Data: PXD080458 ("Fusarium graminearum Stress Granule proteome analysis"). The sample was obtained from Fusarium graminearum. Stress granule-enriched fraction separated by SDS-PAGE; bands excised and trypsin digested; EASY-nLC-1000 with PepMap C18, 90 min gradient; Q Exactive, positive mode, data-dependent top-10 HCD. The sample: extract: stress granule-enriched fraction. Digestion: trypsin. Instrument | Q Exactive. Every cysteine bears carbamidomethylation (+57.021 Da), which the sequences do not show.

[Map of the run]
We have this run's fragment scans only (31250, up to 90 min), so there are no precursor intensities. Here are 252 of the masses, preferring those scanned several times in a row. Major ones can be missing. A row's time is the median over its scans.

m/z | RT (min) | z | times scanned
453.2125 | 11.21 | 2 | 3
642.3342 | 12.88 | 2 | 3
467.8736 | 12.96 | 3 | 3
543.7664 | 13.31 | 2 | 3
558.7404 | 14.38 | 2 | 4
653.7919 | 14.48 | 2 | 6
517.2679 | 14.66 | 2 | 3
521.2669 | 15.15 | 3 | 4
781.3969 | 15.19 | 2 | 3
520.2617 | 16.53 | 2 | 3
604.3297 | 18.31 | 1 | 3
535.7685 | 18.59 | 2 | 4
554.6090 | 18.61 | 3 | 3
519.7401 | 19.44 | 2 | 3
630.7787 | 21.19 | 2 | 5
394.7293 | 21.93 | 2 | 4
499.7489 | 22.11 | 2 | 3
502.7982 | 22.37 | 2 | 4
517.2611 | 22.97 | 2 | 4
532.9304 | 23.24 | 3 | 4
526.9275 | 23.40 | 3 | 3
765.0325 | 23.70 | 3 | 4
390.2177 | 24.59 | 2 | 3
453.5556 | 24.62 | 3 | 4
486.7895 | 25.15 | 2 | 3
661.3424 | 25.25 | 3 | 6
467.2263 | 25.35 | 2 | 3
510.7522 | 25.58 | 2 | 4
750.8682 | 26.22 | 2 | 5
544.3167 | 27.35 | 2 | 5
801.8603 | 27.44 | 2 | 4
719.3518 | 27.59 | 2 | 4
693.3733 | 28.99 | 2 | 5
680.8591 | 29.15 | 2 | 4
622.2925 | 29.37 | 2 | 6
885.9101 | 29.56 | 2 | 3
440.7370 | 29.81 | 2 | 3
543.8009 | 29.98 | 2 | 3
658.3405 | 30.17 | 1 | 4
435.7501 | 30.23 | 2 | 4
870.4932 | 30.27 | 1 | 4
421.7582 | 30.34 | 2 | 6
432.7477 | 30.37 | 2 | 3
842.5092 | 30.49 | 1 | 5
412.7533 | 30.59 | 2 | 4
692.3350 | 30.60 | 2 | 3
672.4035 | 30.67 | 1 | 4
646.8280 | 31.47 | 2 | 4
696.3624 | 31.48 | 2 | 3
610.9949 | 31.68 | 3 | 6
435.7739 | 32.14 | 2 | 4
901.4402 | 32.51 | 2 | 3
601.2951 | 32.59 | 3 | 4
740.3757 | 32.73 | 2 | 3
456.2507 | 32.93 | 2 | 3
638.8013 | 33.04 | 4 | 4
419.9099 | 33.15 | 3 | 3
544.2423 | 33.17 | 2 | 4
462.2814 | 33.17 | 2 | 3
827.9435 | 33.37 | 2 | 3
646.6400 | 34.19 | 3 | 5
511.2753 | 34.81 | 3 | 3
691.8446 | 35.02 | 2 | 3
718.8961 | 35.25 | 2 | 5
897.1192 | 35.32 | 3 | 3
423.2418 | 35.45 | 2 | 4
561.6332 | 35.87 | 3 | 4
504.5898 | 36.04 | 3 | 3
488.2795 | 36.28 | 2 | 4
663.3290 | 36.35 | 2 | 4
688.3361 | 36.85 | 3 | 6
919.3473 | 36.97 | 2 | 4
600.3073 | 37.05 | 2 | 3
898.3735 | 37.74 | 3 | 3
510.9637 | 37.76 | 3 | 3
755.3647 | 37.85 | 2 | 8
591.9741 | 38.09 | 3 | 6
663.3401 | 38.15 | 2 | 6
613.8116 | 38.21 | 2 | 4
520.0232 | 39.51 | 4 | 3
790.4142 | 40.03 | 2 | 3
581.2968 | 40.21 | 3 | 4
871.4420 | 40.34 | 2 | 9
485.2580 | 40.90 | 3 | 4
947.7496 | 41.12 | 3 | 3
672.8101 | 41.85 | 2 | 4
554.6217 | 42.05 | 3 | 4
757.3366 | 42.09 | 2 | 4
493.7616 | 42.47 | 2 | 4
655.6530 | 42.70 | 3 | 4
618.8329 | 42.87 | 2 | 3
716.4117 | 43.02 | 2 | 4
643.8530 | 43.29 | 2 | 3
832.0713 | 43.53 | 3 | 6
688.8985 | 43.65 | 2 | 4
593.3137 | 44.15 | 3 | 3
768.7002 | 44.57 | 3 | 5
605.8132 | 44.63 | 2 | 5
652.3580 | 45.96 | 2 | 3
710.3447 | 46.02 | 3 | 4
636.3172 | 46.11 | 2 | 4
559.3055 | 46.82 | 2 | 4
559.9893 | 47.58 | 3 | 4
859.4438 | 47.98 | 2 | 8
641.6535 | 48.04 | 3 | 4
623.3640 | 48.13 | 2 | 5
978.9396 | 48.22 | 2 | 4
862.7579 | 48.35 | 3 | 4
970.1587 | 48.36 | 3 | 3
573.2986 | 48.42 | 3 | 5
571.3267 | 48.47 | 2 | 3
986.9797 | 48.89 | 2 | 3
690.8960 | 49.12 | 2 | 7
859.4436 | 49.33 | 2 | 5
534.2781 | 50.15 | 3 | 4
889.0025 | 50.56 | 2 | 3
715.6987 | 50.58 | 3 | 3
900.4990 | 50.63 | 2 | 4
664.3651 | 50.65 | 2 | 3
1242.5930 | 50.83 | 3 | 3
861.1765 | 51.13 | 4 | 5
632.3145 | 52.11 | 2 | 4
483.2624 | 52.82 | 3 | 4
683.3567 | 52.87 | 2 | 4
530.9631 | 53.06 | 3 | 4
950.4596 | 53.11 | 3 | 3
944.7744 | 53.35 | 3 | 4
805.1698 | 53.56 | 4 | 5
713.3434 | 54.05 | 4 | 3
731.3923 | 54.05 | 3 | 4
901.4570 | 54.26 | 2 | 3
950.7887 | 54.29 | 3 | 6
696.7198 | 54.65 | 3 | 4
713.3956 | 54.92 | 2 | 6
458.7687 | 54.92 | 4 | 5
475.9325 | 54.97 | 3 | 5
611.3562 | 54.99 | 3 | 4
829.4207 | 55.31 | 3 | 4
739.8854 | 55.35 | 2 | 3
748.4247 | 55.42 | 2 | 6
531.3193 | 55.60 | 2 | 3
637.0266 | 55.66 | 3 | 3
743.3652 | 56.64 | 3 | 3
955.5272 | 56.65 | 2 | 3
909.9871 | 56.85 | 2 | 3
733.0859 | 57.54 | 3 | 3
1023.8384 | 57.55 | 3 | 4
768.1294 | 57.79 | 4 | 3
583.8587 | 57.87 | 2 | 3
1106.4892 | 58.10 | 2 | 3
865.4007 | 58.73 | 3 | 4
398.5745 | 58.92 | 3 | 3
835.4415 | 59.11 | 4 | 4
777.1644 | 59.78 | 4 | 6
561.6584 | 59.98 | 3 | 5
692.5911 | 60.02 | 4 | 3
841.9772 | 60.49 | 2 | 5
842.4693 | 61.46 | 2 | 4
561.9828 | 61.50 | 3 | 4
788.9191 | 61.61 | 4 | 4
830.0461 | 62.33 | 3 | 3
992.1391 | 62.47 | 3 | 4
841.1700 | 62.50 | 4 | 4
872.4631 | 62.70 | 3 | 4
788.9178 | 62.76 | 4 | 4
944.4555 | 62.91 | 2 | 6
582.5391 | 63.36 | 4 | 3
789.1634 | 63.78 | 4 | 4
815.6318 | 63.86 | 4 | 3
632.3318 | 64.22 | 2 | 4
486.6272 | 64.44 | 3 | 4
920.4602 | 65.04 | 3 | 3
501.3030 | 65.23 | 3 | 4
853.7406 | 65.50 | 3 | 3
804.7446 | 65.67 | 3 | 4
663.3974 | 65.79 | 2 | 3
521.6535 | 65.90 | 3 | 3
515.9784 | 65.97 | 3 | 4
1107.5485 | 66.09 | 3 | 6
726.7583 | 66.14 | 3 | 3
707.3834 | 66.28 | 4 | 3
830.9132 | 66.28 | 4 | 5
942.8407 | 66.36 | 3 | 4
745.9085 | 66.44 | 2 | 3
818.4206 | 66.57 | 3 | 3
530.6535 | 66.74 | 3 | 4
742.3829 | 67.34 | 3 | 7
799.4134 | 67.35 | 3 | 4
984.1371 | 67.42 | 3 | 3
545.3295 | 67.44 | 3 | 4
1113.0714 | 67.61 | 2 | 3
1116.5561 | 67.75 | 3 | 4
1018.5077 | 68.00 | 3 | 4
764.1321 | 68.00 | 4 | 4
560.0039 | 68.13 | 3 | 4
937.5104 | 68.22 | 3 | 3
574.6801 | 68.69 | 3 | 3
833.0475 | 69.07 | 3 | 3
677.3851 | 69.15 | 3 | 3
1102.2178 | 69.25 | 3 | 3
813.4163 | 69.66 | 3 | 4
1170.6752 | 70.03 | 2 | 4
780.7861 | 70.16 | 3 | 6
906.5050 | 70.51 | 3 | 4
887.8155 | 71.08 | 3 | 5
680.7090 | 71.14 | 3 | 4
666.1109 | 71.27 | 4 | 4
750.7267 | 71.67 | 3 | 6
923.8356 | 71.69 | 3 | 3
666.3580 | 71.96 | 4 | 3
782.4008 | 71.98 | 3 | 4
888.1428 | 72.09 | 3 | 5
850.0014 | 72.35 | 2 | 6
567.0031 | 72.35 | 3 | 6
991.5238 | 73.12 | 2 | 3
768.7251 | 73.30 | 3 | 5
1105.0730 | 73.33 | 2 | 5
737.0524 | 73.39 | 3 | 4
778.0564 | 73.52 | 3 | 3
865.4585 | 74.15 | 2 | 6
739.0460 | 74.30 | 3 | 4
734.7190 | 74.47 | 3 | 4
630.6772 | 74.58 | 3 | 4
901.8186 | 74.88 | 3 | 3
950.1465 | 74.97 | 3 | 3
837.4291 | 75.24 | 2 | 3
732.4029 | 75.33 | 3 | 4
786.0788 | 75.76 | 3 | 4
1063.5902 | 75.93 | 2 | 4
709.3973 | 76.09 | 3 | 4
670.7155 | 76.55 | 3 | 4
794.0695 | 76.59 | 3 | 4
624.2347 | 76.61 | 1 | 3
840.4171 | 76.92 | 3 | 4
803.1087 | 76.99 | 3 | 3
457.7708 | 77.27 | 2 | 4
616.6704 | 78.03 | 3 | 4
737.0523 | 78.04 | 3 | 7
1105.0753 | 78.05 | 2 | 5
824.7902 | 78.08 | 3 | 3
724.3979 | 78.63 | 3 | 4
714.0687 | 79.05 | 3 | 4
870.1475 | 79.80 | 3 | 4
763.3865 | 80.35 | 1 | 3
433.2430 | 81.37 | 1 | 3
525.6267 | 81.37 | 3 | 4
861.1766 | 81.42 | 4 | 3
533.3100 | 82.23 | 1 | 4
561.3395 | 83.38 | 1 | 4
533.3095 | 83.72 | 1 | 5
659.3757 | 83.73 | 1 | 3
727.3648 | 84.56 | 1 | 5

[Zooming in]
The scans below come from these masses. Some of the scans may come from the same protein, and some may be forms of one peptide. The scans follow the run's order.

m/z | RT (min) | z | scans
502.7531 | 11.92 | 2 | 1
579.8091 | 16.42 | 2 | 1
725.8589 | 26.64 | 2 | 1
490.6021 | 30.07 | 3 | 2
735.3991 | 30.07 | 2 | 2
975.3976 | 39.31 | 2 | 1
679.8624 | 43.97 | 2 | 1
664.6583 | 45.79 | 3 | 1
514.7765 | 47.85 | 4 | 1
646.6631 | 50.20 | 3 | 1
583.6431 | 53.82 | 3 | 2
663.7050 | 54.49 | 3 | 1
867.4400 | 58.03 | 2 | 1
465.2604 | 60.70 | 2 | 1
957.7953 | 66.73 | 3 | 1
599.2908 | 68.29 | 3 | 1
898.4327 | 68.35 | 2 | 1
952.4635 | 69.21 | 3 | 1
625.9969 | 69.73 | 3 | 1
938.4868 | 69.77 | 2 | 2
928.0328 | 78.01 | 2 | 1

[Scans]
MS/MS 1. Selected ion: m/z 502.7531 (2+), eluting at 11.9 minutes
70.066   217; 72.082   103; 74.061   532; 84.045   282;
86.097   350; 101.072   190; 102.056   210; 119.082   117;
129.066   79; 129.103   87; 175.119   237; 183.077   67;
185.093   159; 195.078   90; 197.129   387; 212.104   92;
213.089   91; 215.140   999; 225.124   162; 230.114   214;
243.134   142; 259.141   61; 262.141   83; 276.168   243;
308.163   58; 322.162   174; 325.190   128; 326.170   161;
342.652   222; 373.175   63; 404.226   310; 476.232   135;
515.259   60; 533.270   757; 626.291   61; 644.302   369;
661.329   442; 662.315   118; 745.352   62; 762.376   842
Peaks accounted for:
74.061	immonium T
84.045	immonium E-H2O
86.097	immonium L/I
101.072	immonium Q
102.056	a1
175.119	y1
212.104	int TQ-H2O
215.140	a2
225.124	b2-H2O
230.114	int TQ
243.134	b2
259.141	y2-NH3
276.168	y2
322.162	y5-H2O(2+)
326.170	b3-H2O
373.175	y6-NH3(2+)
404.226	y3
515.259	y4-H2O
533.270	y4
644.302	y5-NH3
661.329	y5
745.352	y6-NH3
762.376	y6
Sequence: ELTQEQTR - 0.99
Protein: Casein kinase substrate phosphoprotein PP28 domain-containing protein (FUG_LOCUS356337, A0A2H3FWK7, Gibberella zeae)

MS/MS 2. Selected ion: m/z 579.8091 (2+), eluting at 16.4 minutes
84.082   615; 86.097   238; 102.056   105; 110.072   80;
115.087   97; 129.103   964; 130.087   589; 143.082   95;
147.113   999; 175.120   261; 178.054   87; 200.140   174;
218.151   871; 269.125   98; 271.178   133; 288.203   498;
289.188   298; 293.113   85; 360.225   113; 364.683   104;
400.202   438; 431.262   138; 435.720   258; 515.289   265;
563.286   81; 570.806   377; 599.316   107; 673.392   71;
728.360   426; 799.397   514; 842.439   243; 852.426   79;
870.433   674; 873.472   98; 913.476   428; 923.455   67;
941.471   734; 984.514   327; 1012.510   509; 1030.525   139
Peaks accounted for:
84.082	immonium K-NH3
86.097	immonium L/I
102.056	a1
115.087	int AA-CO
129.103	y1-H2O
130.087	y1-NH3
143.082	int AA
147.113	y1
200.140	y2-H2O
218.151	y2
269.125	b2-NH3
271.178	y3-H2O
289.188	y3
360.225	y4
364.683	b6(2+)
400.202	b7(2+)
431.262	y5
435.720	b8(2+)
515.289	y10(2+)
570.806	prec-H2O(2+)
599.316	b5
673.392	y7
728.360	b6
799.397	b7
842.439	a8
852.426	b8-H2O
870.433	b8
873.472	y9
913.476	a9
923.455	b9-H2O
941.471	b9
984.514	a10
1012.510	b10
Sequence: EREALEAAAAK - 0.99
Protein: Casein kinase substrate phosphoprotein PP28 domain-containing protein (FUG_LOCUS356337, A0A2H3FWK7, Gibberella zeae)

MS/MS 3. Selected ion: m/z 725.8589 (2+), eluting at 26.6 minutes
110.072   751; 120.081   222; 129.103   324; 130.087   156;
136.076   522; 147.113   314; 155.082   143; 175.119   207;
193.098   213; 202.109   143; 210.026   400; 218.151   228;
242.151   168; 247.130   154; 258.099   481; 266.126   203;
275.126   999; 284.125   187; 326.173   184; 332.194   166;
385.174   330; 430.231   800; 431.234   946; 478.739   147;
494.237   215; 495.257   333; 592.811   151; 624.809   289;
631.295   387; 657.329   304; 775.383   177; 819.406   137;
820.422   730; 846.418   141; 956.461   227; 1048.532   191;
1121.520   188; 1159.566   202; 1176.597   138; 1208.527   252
Peaks accounted for:
110.072	immonium H
129.103	y1-H2O
130.087	y1-NH3
136.076	immonium Y
147.113	y1
218.151	y2
242.151	int QI
247.130	a2
266.126	int HQ
275.126	b2
326.173	int IDP
332.194	y3
385.174	b3-H2O
478.739	b8(2+)
494.237	int HQID
495.257	y4
631.295	b5
657.329	y11(2+)
820.422	y7
956.461	b8
1048.532	y9
1159.566	y10-NH3
1176.597	y10
Sequence: HHQIDPLDYNAK - 0.99
Protein: Pyrimidine 5'-nucleotidase (FUG_LOCUS356157, A0A4E9DVP8, Gibberella zeae)

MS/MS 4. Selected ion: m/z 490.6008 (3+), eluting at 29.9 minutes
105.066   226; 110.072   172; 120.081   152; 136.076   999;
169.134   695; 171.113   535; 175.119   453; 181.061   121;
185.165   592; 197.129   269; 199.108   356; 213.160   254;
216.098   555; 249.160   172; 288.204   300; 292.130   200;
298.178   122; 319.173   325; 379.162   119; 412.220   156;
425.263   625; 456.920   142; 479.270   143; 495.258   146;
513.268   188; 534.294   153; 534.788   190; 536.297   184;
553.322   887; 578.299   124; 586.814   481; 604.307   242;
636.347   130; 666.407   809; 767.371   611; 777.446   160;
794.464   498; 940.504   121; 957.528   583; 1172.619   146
Peaks accounted for:
110.072	immonium H
136.076	immonium Y
169.134	int PV-CO
171.113	a2
175.119	y1
197.129	int PV
199.108	b2
216.098	int SQ
288.204	y2
292.130	int QY
298.178	b3
379.162	int SQY
412.220	int PVSQ
425.263	y3
456.920	y11(3+)
479.270	y7(2+)
495.258	b5-H2O
513.268	b5
534.788	y8-NH3(2+)
536.297	y4-NH3
553.322	y4
578.299	y9-NH3(2+)
586.814	y9(2+)
636.347	y10(2+)
666.407	y5
777.446	y6-NH3
794.464	y6
940.504	y7-NH3
957.528	y7
1172.619	y9
Sequence: TPVSQYQIQHLR - 0.99
Protein: Pyrimidine 5'-nucleotidase (FUG_LOCUS356157, A0A4E9DVP8, Gibberella zeae)

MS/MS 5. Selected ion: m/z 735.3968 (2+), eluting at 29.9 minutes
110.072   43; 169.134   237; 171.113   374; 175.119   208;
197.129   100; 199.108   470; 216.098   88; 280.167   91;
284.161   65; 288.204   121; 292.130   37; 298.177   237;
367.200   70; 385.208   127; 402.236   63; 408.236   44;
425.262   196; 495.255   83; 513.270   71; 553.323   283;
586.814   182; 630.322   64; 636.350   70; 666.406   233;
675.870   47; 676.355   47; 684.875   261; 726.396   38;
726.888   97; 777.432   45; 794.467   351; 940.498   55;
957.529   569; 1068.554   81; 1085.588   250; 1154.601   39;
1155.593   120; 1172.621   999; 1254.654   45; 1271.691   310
The same neutral mass as scan 4, in a different charge state and at about the same time. Shared peaks include that scan's y3, y4, y5, y6, y7, y9, y9(2+) and y10(2+).
Peaks accounted for:
110.072	immonium H
169.134	int PV-CO
171.113	a2
175.119	y1
197.129	int PV
199.108	b2
216.098	int SQ
280.167	b3-H2O
284.161	int PVS
288.204	y2
292.130	int QY
298.177	b3
367.200	b4-H2O
385.208	b4
408.236	y3-NH3
425.262	y3
495.255	b5-H2O
513.270	b5
553.323	y4
586.814	y9(2+)
636.350	y10(2+)
666.406	y5
675.870	y11-H2O(2+)
676.355	y11-NH3(2+)
684.875	y11(2+)
726.396	prec-H2O(2+)
726.888	prec-NH3(2+)
777.432	y6-NH3
794.467	y6
940.498	y7-NH3
957.529	y7
1068.554	y8-NH3
1085.588	y8
1154.601	y9-H2O
1155.593	y9-NH3
1172.621	y9
1254.654	y10-NH3
1271.691	y10
Sequence: TPVSQYQIQHLR - 0.99
Protein: Pyrimidine 5'-nucleotidase (FUG_LOCUS356157, A0A4E9DVP8, Gibberella zeae)

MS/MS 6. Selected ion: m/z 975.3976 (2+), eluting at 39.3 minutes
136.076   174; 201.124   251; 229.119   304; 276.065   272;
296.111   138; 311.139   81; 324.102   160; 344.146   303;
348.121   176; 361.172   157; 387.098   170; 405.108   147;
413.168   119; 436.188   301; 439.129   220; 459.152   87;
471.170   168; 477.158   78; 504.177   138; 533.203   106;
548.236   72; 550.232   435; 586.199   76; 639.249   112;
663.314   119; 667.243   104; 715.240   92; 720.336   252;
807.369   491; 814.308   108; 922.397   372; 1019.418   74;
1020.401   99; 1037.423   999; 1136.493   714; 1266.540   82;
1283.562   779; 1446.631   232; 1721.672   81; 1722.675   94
Peaks accounted for:
136.076	immonium Y
201.124	a2
229.119	b2
276.065	int DC
311.139	int YF
324.102	int CY
344.146	b3
387.098	int EDC-H2O
405.108	int EDC
436.188	y3
439.129	int DCY
471.170	int CYF
504.177	b4
533.203	y4-NH3
550.232	y4
586.199	int DCYF
639.249	a5
663.314	y5
667.243	b5
720.336	y6
807.369	y7
814.308	b6
922.397	y8
1019.418	y9-H2O
1020.401	y9-NH3
1037.423	y9
1136.493	y10
1266.540	y11-NH3
1283.562	y11
1446.631	y12
1721.672	y14
1722.675	y14 isotope
Sequence: VEDCYFVDDSGLNCEK - 0.99
Protein: Pyrimidine 5'-nucleotidase (FUG_LOCUS356157, A0A4E9DVP8, Gibberella zeae)

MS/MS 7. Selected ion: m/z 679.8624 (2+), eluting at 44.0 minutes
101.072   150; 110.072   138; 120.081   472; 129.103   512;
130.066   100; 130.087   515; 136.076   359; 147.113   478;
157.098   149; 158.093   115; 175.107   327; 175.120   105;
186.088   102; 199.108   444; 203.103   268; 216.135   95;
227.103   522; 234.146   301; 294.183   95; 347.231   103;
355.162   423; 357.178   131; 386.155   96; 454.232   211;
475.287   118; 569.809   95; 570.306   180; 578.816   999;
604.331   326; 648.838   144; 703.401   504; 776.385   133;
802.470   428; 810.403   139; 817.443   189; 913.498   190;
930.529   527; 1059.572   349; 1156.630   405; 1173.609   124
Peaks accounted for:
101.072	immonium Q
129.103	y1-H2O
130.087	y1-NH3
147.113	y1
175.107	a2
199.108	int TP
203.103	b2
216.135	y2-H2O
227.103	int PE
234.146	y2
347.231	y3
355.162	int PEQ
357.178	int EQV
454.232	int PEQV
475.287	y4
569.809	y10-H2O(2+)
570.306	y10-NH3(2+)
578.816	y10(2+)
604.331	y5
703.401	y6
802.470	y7
913.498	y8-NH3
930.529	y8
1059.572	y9
1156.630	y10
Sequence: TTPEQVVEQISK - 0.99
Protein: Small ribosomal subunit protein uS15 N-terminal domain-containing protein (FUG_LOCUS244932, A0A2H3G2C9, Gibberella zeae)

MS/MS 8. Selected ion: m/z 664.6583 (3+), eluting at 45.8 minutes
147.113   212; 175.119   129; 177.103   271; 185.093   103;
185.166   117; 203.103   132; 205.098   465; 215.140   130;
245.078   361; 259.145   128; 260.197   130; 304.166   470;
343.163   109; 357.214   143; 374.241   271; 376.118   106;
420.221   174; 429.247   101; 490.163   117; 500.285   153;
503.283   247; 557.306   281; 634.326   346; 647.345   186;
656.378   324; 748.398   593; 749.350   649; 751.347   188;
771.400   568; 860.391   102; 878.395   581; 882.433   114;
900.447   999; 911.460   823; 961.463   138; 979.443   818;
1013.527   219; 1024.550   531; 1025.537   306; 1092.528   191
Peaks accounted for:
147.113	y1
215.140	int LT
245.078	int DE
260.197	y2
343.163	int AGVD
357.214	y3-NH3
374.241	y3
376.118	int EDM
429.247	b4
490.163	int DMEN
500.285	b5
503.283	y4
557.306	b6
634.326	y5
656.378	b7
749.350	y6
771.400	b8
860.391	y7-H2O
878.395	y7
882.433	b9-H2O
900.447	b9
979.443	y8
1013.527	b10
1092.528	y9
Sequence: KQATAGVDELTEDMENLK - 0.99
Protein: Casein kinase substrate phosphoprotein PP28 domain-containing protein (FUG_LOCUS356337, A0A2H3FWK7, Gibberella zeae)

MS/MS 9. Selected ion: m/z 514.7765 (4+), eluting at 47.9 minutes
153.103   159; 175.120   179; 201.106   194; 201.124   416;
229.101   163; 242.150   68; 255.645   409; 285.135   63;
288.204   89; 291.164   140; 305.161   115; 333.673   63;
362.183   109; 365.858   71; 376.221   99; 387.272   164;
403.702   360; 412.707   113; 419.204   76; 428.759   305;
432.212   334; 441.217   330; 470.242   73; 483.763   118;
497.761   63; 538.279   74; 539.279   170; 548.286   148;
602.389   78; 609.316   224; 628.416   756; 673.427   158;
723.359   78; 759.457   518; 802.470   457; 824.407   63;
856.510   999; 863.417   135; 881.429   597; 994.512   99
Peaks accounted for: nothing assigned
Sequence: unknown

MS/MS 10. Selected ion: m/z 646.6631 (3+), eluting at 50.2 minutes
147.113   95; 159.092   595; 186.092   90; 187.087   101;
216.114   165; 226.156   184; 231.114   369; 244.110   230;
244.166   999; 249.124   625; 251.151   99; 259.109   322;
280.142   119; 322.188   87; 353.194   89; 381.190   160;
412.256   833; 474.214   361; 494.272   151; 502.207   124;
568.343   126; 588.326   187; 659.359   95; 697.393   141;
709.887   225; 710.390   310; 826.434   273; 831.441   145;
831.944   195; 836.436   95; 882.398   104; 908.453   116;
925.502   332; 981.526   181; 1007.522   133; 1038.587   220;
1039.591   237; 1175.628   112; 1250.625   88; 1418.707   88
Peaks accounted for:
147.113	y1
159.092	immonium W
216.114	int GW-CO
226.156	y2-H2O
244.110	int GW
244.166	y2
249.124	a2
251.151	int HL
259.109	b2-H2O
280.142	int AAH
322.188	int AHL
381.190	int TAAH
412.256	y4
502.207	b4-H2O
568.343	y6
588.326	y11(2+)
659.359	y13(2+)
697.393	y7
709.887	y14(2+)
710.390	y14(2+) isotope
826.434	y8
831.441	y16(2+)
831.944	y16(2+) isotope
882.398	b8-H2O
925.502	y9
1038.587	y10
1039.591	y10 isotope
Sequence: EFGWTAAHLVEEGVPAPK - 0.99
Protein: Pyrimidine 5'-nucleotidase (FUG_LOCUS356157, A0A4E9DVP8, Gibberella zeae)

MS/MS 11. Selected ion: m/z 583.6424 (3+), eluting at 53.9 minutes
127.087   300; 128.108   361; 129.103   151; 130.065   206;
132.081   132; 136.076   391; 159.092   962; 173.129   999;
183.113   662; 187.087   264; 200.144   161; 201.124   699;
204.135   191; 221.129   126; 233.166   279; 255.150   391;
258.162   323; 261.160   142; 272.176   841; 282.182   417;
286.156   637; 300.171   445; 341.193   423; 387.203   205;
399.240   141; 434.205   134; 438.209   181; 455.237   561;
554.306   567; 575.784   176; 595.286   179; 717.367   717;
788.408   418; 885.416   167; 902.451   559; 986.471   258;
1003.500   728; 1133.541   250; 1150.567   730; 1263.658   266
Peaks accounted for:
129.103	y1-H2O
136.076	immonium Y
159.092	immonium W
173.129	a2
183.113	b2-H2O
201.124	b2
204.135	y2
233.166	int LF-CO
258.162	int VW-CO
261.160	int LF
272.176	int WL-CO
282.182	b3-H2O
286.156	int VW
300.171	int WL
341.193	y3
387.203	int TVW
399.240	int VWL
434.205	int FTNA
438.209	y4-NH3
455.237	y4
554.306	y5
575.784	y10(2+)
717.367	y6
788.408	y7
885.416	y8-NH3
902.451	y8
986.471	y9-NH3
1003.500	y9
1133.541	y10-NH3
1150.567	y10
1263.658	y11
Sequence: VTVWLFTNAYVNHGK - 0.99
Protein: Pyrimidine 5'-nucleotidase (FUG_LOCUS356157, A0A4E9DVP8, Gibberella zeae)

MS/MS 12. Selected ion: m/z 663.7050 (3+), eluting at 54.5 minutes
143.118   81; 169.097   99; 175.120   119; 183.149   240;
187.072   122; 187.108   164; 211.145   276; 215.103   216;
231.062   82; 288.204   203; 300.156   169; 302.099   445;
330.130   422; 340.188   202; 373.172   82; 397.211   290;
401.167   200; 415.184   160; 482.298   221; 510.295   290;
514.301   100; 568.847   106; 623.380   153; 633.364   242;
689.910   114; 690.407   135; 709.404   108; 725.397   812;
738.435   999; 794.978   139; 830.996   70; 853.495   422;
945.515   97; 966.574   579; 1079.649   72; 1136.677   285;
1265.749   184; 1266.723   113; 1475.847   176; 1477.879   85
Peaks accounted for:
175.120	y1
183.149	int LP-CO
187.072	int DA
187.108	a2
211.145	int LP
215.103	b2
231.062	int DD
288.204	y2
300.156	int DAL
302.099	int DDA
330.130	b3
340.188	int PLE
373.172	a4
397.211	int DALP
401.167	b4
415.184	int DDAL
510.295	int PLEGI
514.301	y4
568.847	y10(2+)
623.380	int PLEGII
633.364	y11(2+)
689.910	y12(2+)
690.407	y12(2+) isotope
725.397	y6
738.435	y13(2+)
794.978	y14(2+)
853.495	y7
945.515	y17(2+)
966.574	y8
1079.649	y9
1136.677	y10
1475.847	y13
Sequence: VDDALPLEGIIKPNPELR - 0.99
Protein: Pyrimidine 5'-nucleotidase (FUG_LOCUS356157, A0A4E9DVP8, Gibberella zeae)

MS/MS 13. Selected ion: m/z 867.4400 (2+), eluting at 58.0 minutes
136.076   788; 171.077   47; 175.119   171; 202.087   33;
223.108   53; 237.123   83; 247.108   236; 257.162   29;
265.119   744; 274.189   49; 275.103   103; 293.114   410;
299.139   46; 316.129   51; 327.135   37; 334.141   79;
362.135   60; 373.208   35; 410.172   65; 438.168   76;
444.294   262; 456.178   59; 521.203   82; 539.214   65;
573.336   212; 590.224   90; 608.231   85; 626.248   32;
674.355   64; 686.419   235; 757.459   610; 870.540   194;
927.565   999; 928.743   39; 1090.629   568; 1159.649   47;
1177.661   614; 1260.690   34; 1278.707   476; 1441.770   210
Peaks accounted for:
136.076	immonium Y
175.119	y1
257.162	y2-NH3
265.119	a2
274.189	y2
275.103	b2-H2O
293.114	b2
299.139	int YY-CO
327.135	int YY
438.168	b3-H2O
444.294	y4
456.178	b3
539.214	b4-H2O
573.336	y5
626.248	b5-H2O
686.419	y6
757.459	y7
870.540	y8
927.565	y9
1090.629	y10
1159.649	y11-H2O
1177.661	y11
1260.690	y12-H2O
1278.707	y12
1441.770	y13
Sequence: EYYTSYGLAIEGLVR - 0.99
Protein: Pyrimidine 5'-nucleotidase (FUG_LOCUS356157, A0A4E9DVP8, Gibberella zeae)

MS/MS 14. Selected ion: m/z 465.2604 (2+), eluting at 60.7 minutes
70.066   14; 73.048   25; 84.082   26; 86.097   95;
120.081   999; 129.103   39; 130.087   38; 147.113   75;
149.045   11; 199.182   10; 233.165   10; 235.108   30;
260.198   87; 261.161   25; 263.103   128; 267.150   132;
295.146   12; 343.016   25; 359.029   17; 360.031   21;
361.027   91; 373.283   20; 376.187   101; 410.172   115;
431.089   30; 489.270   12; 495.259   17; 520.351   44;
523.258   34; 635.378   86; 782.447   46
Peaks accounted for:
84.082	immonium K-NH3
86.097	immonium L/I
120.081	immonium F
129.103	y1-H2O
130.087	y1-NH3
147.113	y1
233.165	int FL-CO
235.108	int FD-CO
260.198	y2
261.161	int FL
263.103	int FD
267.150	a2
295.146	b2
373.283	y3
376.187	int DFL
410.172	b3
489.270	int DFLI
520.351	y4
523.258	int FDFL
635.378	y5
782.447	y6
Sequence: FFDFLIK - 0.99
Protein: Branched-chain-amino-acid aminotransferase-like protein 2 (FUG_LOCUS407435, A0A2H3HIU0, Gibberella zeae)

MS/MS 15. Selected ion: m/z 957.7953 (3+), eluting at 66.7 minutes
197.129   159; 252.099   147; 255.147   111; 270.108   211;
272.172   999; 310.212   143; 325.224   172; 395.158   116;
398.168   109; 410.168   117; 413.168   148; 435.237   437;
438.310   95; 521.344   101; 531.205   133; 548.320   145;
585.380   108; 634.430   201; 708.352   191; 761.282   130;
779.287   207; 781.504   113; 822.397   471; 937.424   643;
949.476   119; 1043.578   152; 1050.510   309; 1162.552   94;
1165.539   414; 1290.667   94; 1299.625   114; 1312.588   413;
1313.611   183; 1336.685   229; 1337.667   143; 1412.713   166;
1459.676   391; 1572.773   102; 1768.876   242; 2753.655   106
Peaks accounted for:
197.129	int PV
255.147	y2-NH3
270.108	b3-H2O
272.172	y2
310.212	int PVL
325.224	int PVK
398.168	b4-H2O
435.237	y3
438.310	int KPVL
521.344	int PVKPV
531.205	b5
548.320	y4
634.430	int PVKPVL
708.352	y5
761.282	b7-H2O
779.287	b7
822.397	y6
937.424	y7
1050.510	y8
1162.552	b20(2+)
1165.539	y9
1299.625	b12
1312.588	y10
1412.713	b13
1459.676	y11
1572.773	y12
1768.876	y14
Sequence: [Acetyl]-GSTQDM[Oxidation]TPVKPVLFFDIDNCLYPR - 0.99
Protein: Pyrimidine 5'-nucleotidase (FUG_LOCUS356157, A0A4E9DVP8, Gibberella zeae)

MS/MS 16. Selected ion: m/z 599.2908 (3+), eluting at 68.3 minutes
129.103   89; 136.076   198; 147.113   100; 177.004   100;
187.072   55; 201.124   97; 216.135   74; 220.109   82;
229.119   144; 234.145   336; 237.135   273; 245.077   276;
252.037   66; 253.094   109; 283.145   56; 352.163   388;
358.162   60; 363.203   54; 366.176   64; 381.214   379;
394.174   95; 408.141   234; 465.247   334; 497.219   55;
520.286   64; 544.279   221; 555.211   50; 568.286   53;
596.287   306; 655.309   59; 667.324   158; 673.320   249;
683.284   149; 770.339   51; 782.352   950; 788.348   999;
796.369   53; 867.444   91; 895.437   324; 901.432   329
Peaks accounted for:
129.103	y1-H2O
136.076	immonium Y
147.113	y1
187.072	int AD
201.124	int DL-CO
216.135	y2-H2O
229.119	int DL
234.145	y2
237.135	b2
245.077	int DE
253.094	int HD
352.163	b3
358.162	int IDE
363.203	y3-H2O
366.176	int HDL
381.214	y3
408.141	int DEY
465.247	b4
497.219	int HDLM
544.279	y4
555.211	int DEYF
596.287	b5
655.309	y5-H2O
667.324	b6
673.320	y5
770.339	y6-H2O
782.352	b7
788.348	y6
867.444	a8
895.437	b8
901.432	y7
Sequence: VHDLMADLIDEYFSK - 0.99
Protein: Pyrimidine 5'-nucleotidase (FUG_LOCUS356157, A0A4E9DVP8, Gibberella zeae)

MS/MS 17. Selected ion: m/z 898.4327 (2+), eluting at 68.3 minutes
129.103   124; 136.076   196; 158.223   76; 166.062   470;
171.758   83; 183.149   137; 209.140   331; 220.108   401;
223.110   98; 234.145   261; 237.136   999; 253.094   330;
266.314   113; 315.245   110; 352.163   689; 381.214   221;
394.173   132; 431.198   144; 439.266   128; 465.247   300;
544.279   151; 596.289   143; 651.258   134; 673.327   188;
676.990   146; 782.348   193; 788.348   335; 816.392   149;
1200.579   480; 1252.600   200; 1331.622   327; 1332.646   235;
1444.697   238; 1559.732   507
The same neutral mass as scan 16, at another charge and at about the same time. Recurring here: that scan's b4, b5, b7, y2, y3, y4, y5 and y6.
Peaks accounted for:
129.103	y1-H2O
136.076	immonium Y
209.140	a2
234.145	y2
237.136	b2
253.094	int HD
352.163	b3
381.214	y3
431.198	int DLMA
465.247	b4
544.279	y4
596.289	b5
673.327	y5
782.348	b7
788.348	y6
1200.579	y10
1252.600	b11
1331.622	y11
1444.697	y12
1559.732	y13
Sequence: VHDLMADLIDEYFSK - 0.99
Protein: Pyrimidine 5'-nucleotidase (FUG_LOCUS356157, A0A4E9DVP8, Gibberella zeae)

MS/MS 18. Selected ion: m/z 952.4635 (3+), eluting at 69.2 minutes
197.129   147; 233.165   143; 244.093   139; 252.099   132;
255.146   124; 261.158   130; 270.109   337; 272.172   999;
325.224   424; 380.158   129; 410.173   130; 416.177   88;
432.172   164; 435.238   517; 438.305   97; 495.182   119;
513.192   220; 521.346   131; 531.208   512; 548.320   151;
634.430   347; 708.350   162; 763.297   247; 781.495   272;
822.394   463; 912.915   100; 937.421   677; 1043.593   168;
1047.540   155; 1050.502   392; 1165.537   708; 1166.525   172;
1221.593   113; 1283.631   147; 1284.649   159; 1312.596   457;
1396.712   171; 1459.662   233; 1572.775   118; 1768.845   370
Compared with scan 15, the neutral mass is about 16.00 Da lighter. Recurring here: that scan's y6, y7, y8, y9, y10, y11, y12 and y14. Moved by the same mass: scan 15's b7 to 763.297, b12 to 1283.631, b13 to 1396.712.
Peaks accounted for:
197.129	int PV
233.165	int LF-CO
244.093	int QD
255.146	y2-NH3
261.158	int LF
270.109	b3-H2O
272.172	y2
325.224	int PVK
410.173	int FFD
416.177	b4
432.172	int STQD
435.238	y3
438.305	int KPVL
513.192	b5-H2O
521.346	int PVKPV
531.208	b5
548.320	y4
634.430	int PVKPVL
708.350	y5
763.297	b7
822.394	y6
937.421	y7
1050.502	y8
1165.537	y9
1283.631	b12
1284.649	y21(2+)
1312.596	y10
1396.712	b13
1459.662	y11
1572.775	y12
1768.845	y14
Sequence: [Acetyl]-GSTQDMTPVKPVLFFDIDNCLYPR - 0.99
Protein: Pyrimidine 5'-nucleotidase (FUG_LOCUS356157, A0A4E9DVP8, Gibberella zeae)

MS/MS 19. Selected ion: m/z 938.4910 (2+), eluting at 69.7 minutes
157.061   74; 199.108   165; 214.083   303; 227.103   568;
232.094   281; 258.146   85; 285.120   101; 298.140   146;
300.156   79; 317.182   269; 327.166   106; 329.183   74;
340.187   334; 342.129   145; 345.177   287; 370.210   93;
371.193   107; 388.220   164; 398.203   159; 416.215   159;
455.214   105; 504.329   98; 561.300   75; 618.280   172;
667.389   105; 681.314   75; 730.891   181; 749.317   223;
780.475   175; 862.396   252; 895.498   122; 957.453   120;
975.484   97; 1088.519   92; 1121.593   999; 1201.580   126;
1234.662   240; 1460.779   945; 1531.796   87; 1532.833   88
Peaks accounted for:
157.061	b2-H2O
199.108	int PE-CO
214.083	b3-H2O
227.103	int PE
232.094	b3
258.146	int SGL
298.140	int APE
317.182	a4
327.166	b4-H2O
329.183	int SGLA
340.187	int PEL
342.129	int PED
345.177	b4
388.220	a5
398.203	b5-H2O
416.215	b5
455.214	int LPED
561.300	y9(2+)
618.280	int PEDLY
667.389	y5
681.314	int PELPED
730.891	y12(2+)
749.317	int PEDLYM
780.475	y6
895.498	y7
1121.593	y9
1460.779	y12
Sequence: SSGLAPELPEDLYMLIK - 0.99
Protein: Small ribosomal subunit protein uS15 N-terminal domain-containing protein (FUG_LOCUS244932, A0A2H3G2C9, Gibberella zeae)

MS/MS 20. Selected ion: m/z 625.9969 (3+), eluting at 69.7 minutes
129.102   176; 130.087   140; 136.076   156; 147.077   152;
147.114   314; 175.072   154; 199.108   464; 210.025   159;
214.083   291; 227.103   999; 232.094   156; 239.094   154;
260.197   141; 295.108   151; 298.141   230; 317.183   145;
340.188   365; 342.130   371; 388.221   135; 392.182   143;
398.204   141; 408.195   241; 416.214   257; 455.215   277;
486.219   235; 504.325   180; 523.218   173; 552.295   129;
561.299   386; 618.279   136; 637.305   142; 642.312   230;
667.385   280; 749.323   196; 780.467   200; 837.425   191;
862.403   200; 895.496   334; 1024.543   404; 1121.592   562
Same neutral mass as scan 19, at another charge and at about the same time. Shared peaks include that scan's b3, b5, y5, y6, y7, y9 and y9(2+).
Peaks accounted for:
129.102	y1-H2O
130.087	y1-NH3
136.076	immonium Y
147.077	a2
147.114	y1
175.072	b2
199.108	int PE-CO
214.083	b3-H2O
227.103	int PE
232.094	b3
260.197	y2
298.141	int APE
340.188	int PEL
342.130	int PED
388.221	a5
392.182	int DLY
398.204	b5-H2O
408.195	int LYM
416.214	b5
455.215	int LPED
504.325	y4
552.295	y9-H2O(2+)
561.299	y9(2+)
618.279	int PEDLY
642.312	b7
667.385	y5
749.323	int PEDLYM
780.467	y6
895.496	y7
1024.543	y8
1121.592	y9
Sequence: SSGLAPELPEDLYMLIK - 0.99
Protein: Small ribosomal subunit protein uS15 N-terminal domain-containing protein (FUG_LOCUS244932, A0A2H3G2C9, Gibberella zeae)

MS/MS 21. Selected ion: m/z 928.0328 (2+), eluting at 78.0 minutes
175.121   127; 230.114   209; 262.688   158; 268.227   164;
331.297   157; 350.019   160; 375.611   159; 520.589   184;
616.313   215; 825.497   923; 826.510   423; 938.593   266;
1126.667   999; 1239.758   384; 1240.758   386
Peaks accounted for:
175.121	y1
230.114	b3
616.313	b6
825.497	y7
938.593	y8
1126.667	y10
1239.758	y11
1240.758	y11 isotope
Sequence: SAALCLLSTLPVPLLMR - 0.90
Protein: Protein transport protein SEC24 (FUG_LOCUS356384, A0A4E9E0R2, Gibberella zeae)

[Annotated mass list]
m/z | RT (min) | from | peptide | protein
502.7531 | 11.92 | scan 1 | ELTQEQTR | Casein kinase substrate phosphoprotein PP28 domain-containing protein (A0A2H3FWK7)
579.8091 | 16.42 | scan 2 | EREALEAAAAK | Casein kinase substrate phosphoprotein PP28 domain-containing protein (A0A2H3FWK7)
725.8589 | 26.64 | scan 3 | HHQIDPLDYNAK | Pyrimidine 5'-nucleotidase (A0A4E9DVP8)
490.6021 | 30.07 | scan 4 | TPVSQYQIQHLR | Pyrimidine 5'-nucleotidase (A0A4E9DVP8)
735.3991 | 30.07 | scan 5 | TPVSQYQIQHLR | Pyrimidine 5'-nucleotidase (A0A4E9DVP8)
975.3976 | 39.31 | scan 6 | VEDCYFVDDSGLNCEK | Pyrimidine 5'-nucleotidase (A0A4E9DVP8)
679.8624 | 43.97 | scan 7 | TTPEQVVEQISK | Small ribosomal subunit protein uS15 N-terminal domain-containing protein (A0A2H3G2C9)
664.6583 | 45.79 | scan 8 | KQATAGVDELTEDMENLK | Casein kinase substrate phosphoprotein PP28 domain-containing protein (A0A2H3FWK7)
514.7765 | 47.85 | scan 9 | no label | -
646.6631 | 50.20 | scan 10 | EFGWTAAHLVEEGVPAPK | Pyrimidine 5'-nucleotidase (A0A4E9DVP8)
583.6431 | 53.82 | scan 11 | VTVWLFTNAYVNHGK | Pyrimidine 5'-nucleotidase (A0A4E9DVP8)
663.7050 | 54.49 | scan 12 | VDDALPLEGIIKPNPELR | Pyrimidine 5'-nucleotidase (A0A4E9DVP8)
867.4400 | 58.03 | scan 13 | EYYTSYGLAIEGLVR | Pyrimidine 5'-nucleotidase (A0A4E9DVP8)
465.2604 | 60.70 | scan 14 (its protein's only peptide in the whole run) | FFDFLIK | Branched-chain-amino-acid aminotransferase-like protein 2 (A0A2H3HIU0) (rests on one peptide)
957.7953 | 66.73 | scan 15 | [Acetyl]-GSTQDM[Oxidation]TPVKPVLFFDIDNCLYPR | Pyrimidine 5'-nucleotidase (A0A4E9DVP8)
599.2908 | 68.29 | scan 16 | VHDLMADLIDEYFSK | Pyrimidine 5'-nucleotidase (A0A4E9DVP8)
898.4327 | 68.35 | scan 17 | VHDLMADLIDEYFSK | Pyrimidine 5'-nucleotidase (A0A4E9DVP8)
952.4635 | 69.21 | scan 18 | [Acetyl]-GSTQDMTPVKPVLFFDIDNCLYPR | Pyrimidine 5'-nucleotidase (A0A4E9DVP8)
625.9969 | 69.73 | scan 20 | SSGLAPELPEDLYMLIK | Small ribosomal subunit protein uS15 N-terminal domain-containing protein (A0A2H3G2C9)
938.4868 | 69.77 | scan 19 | SSGLAPELPEDLYMLIK | Small ribosomal subunit protein uS15 N-terminal domain-containing protein (A0A2H3G2C9)
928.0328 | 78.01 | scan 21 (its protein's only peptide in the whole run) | SAALCLLSTLPVPLLMR | Protein transport protein SEC24 (A0A4E9E0R2) (rests on one peptide)

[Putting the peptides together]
- Scans 1, 2 and 8: 3 peptides of Casein kinase substrate phosphoprotein PP28 domain-containing protein (FUG_LOCUS356337, A0A2H3FWK7, Gibberella zeae). These scans cover residues 81-88, 143-160 and 167-177 of its 250 residues.
- Scans 3, 4, 5, 6, 10, 11, 12, 13, 15, 16, 17 and 18: 9 peptides of Pyrimidine 5'-nucleotidase (FUG_LOCUS356157, A0A4E9DVP8, Gibberella zeae). These scans cover residues 93-116, 120-134, 149-193, 204-218, 264-279 and 282-311 of its 326 residues.
- Scans 7, 19 and 20: 2 peptides of Small ribosomal subunit protein uS15 N-terminal domain-containing protein (FUG_LOCUS244932, A0A2H3G2C9, Gibberella zeae). These scans cover residues 28-39 and 77-93 of its 151 residues.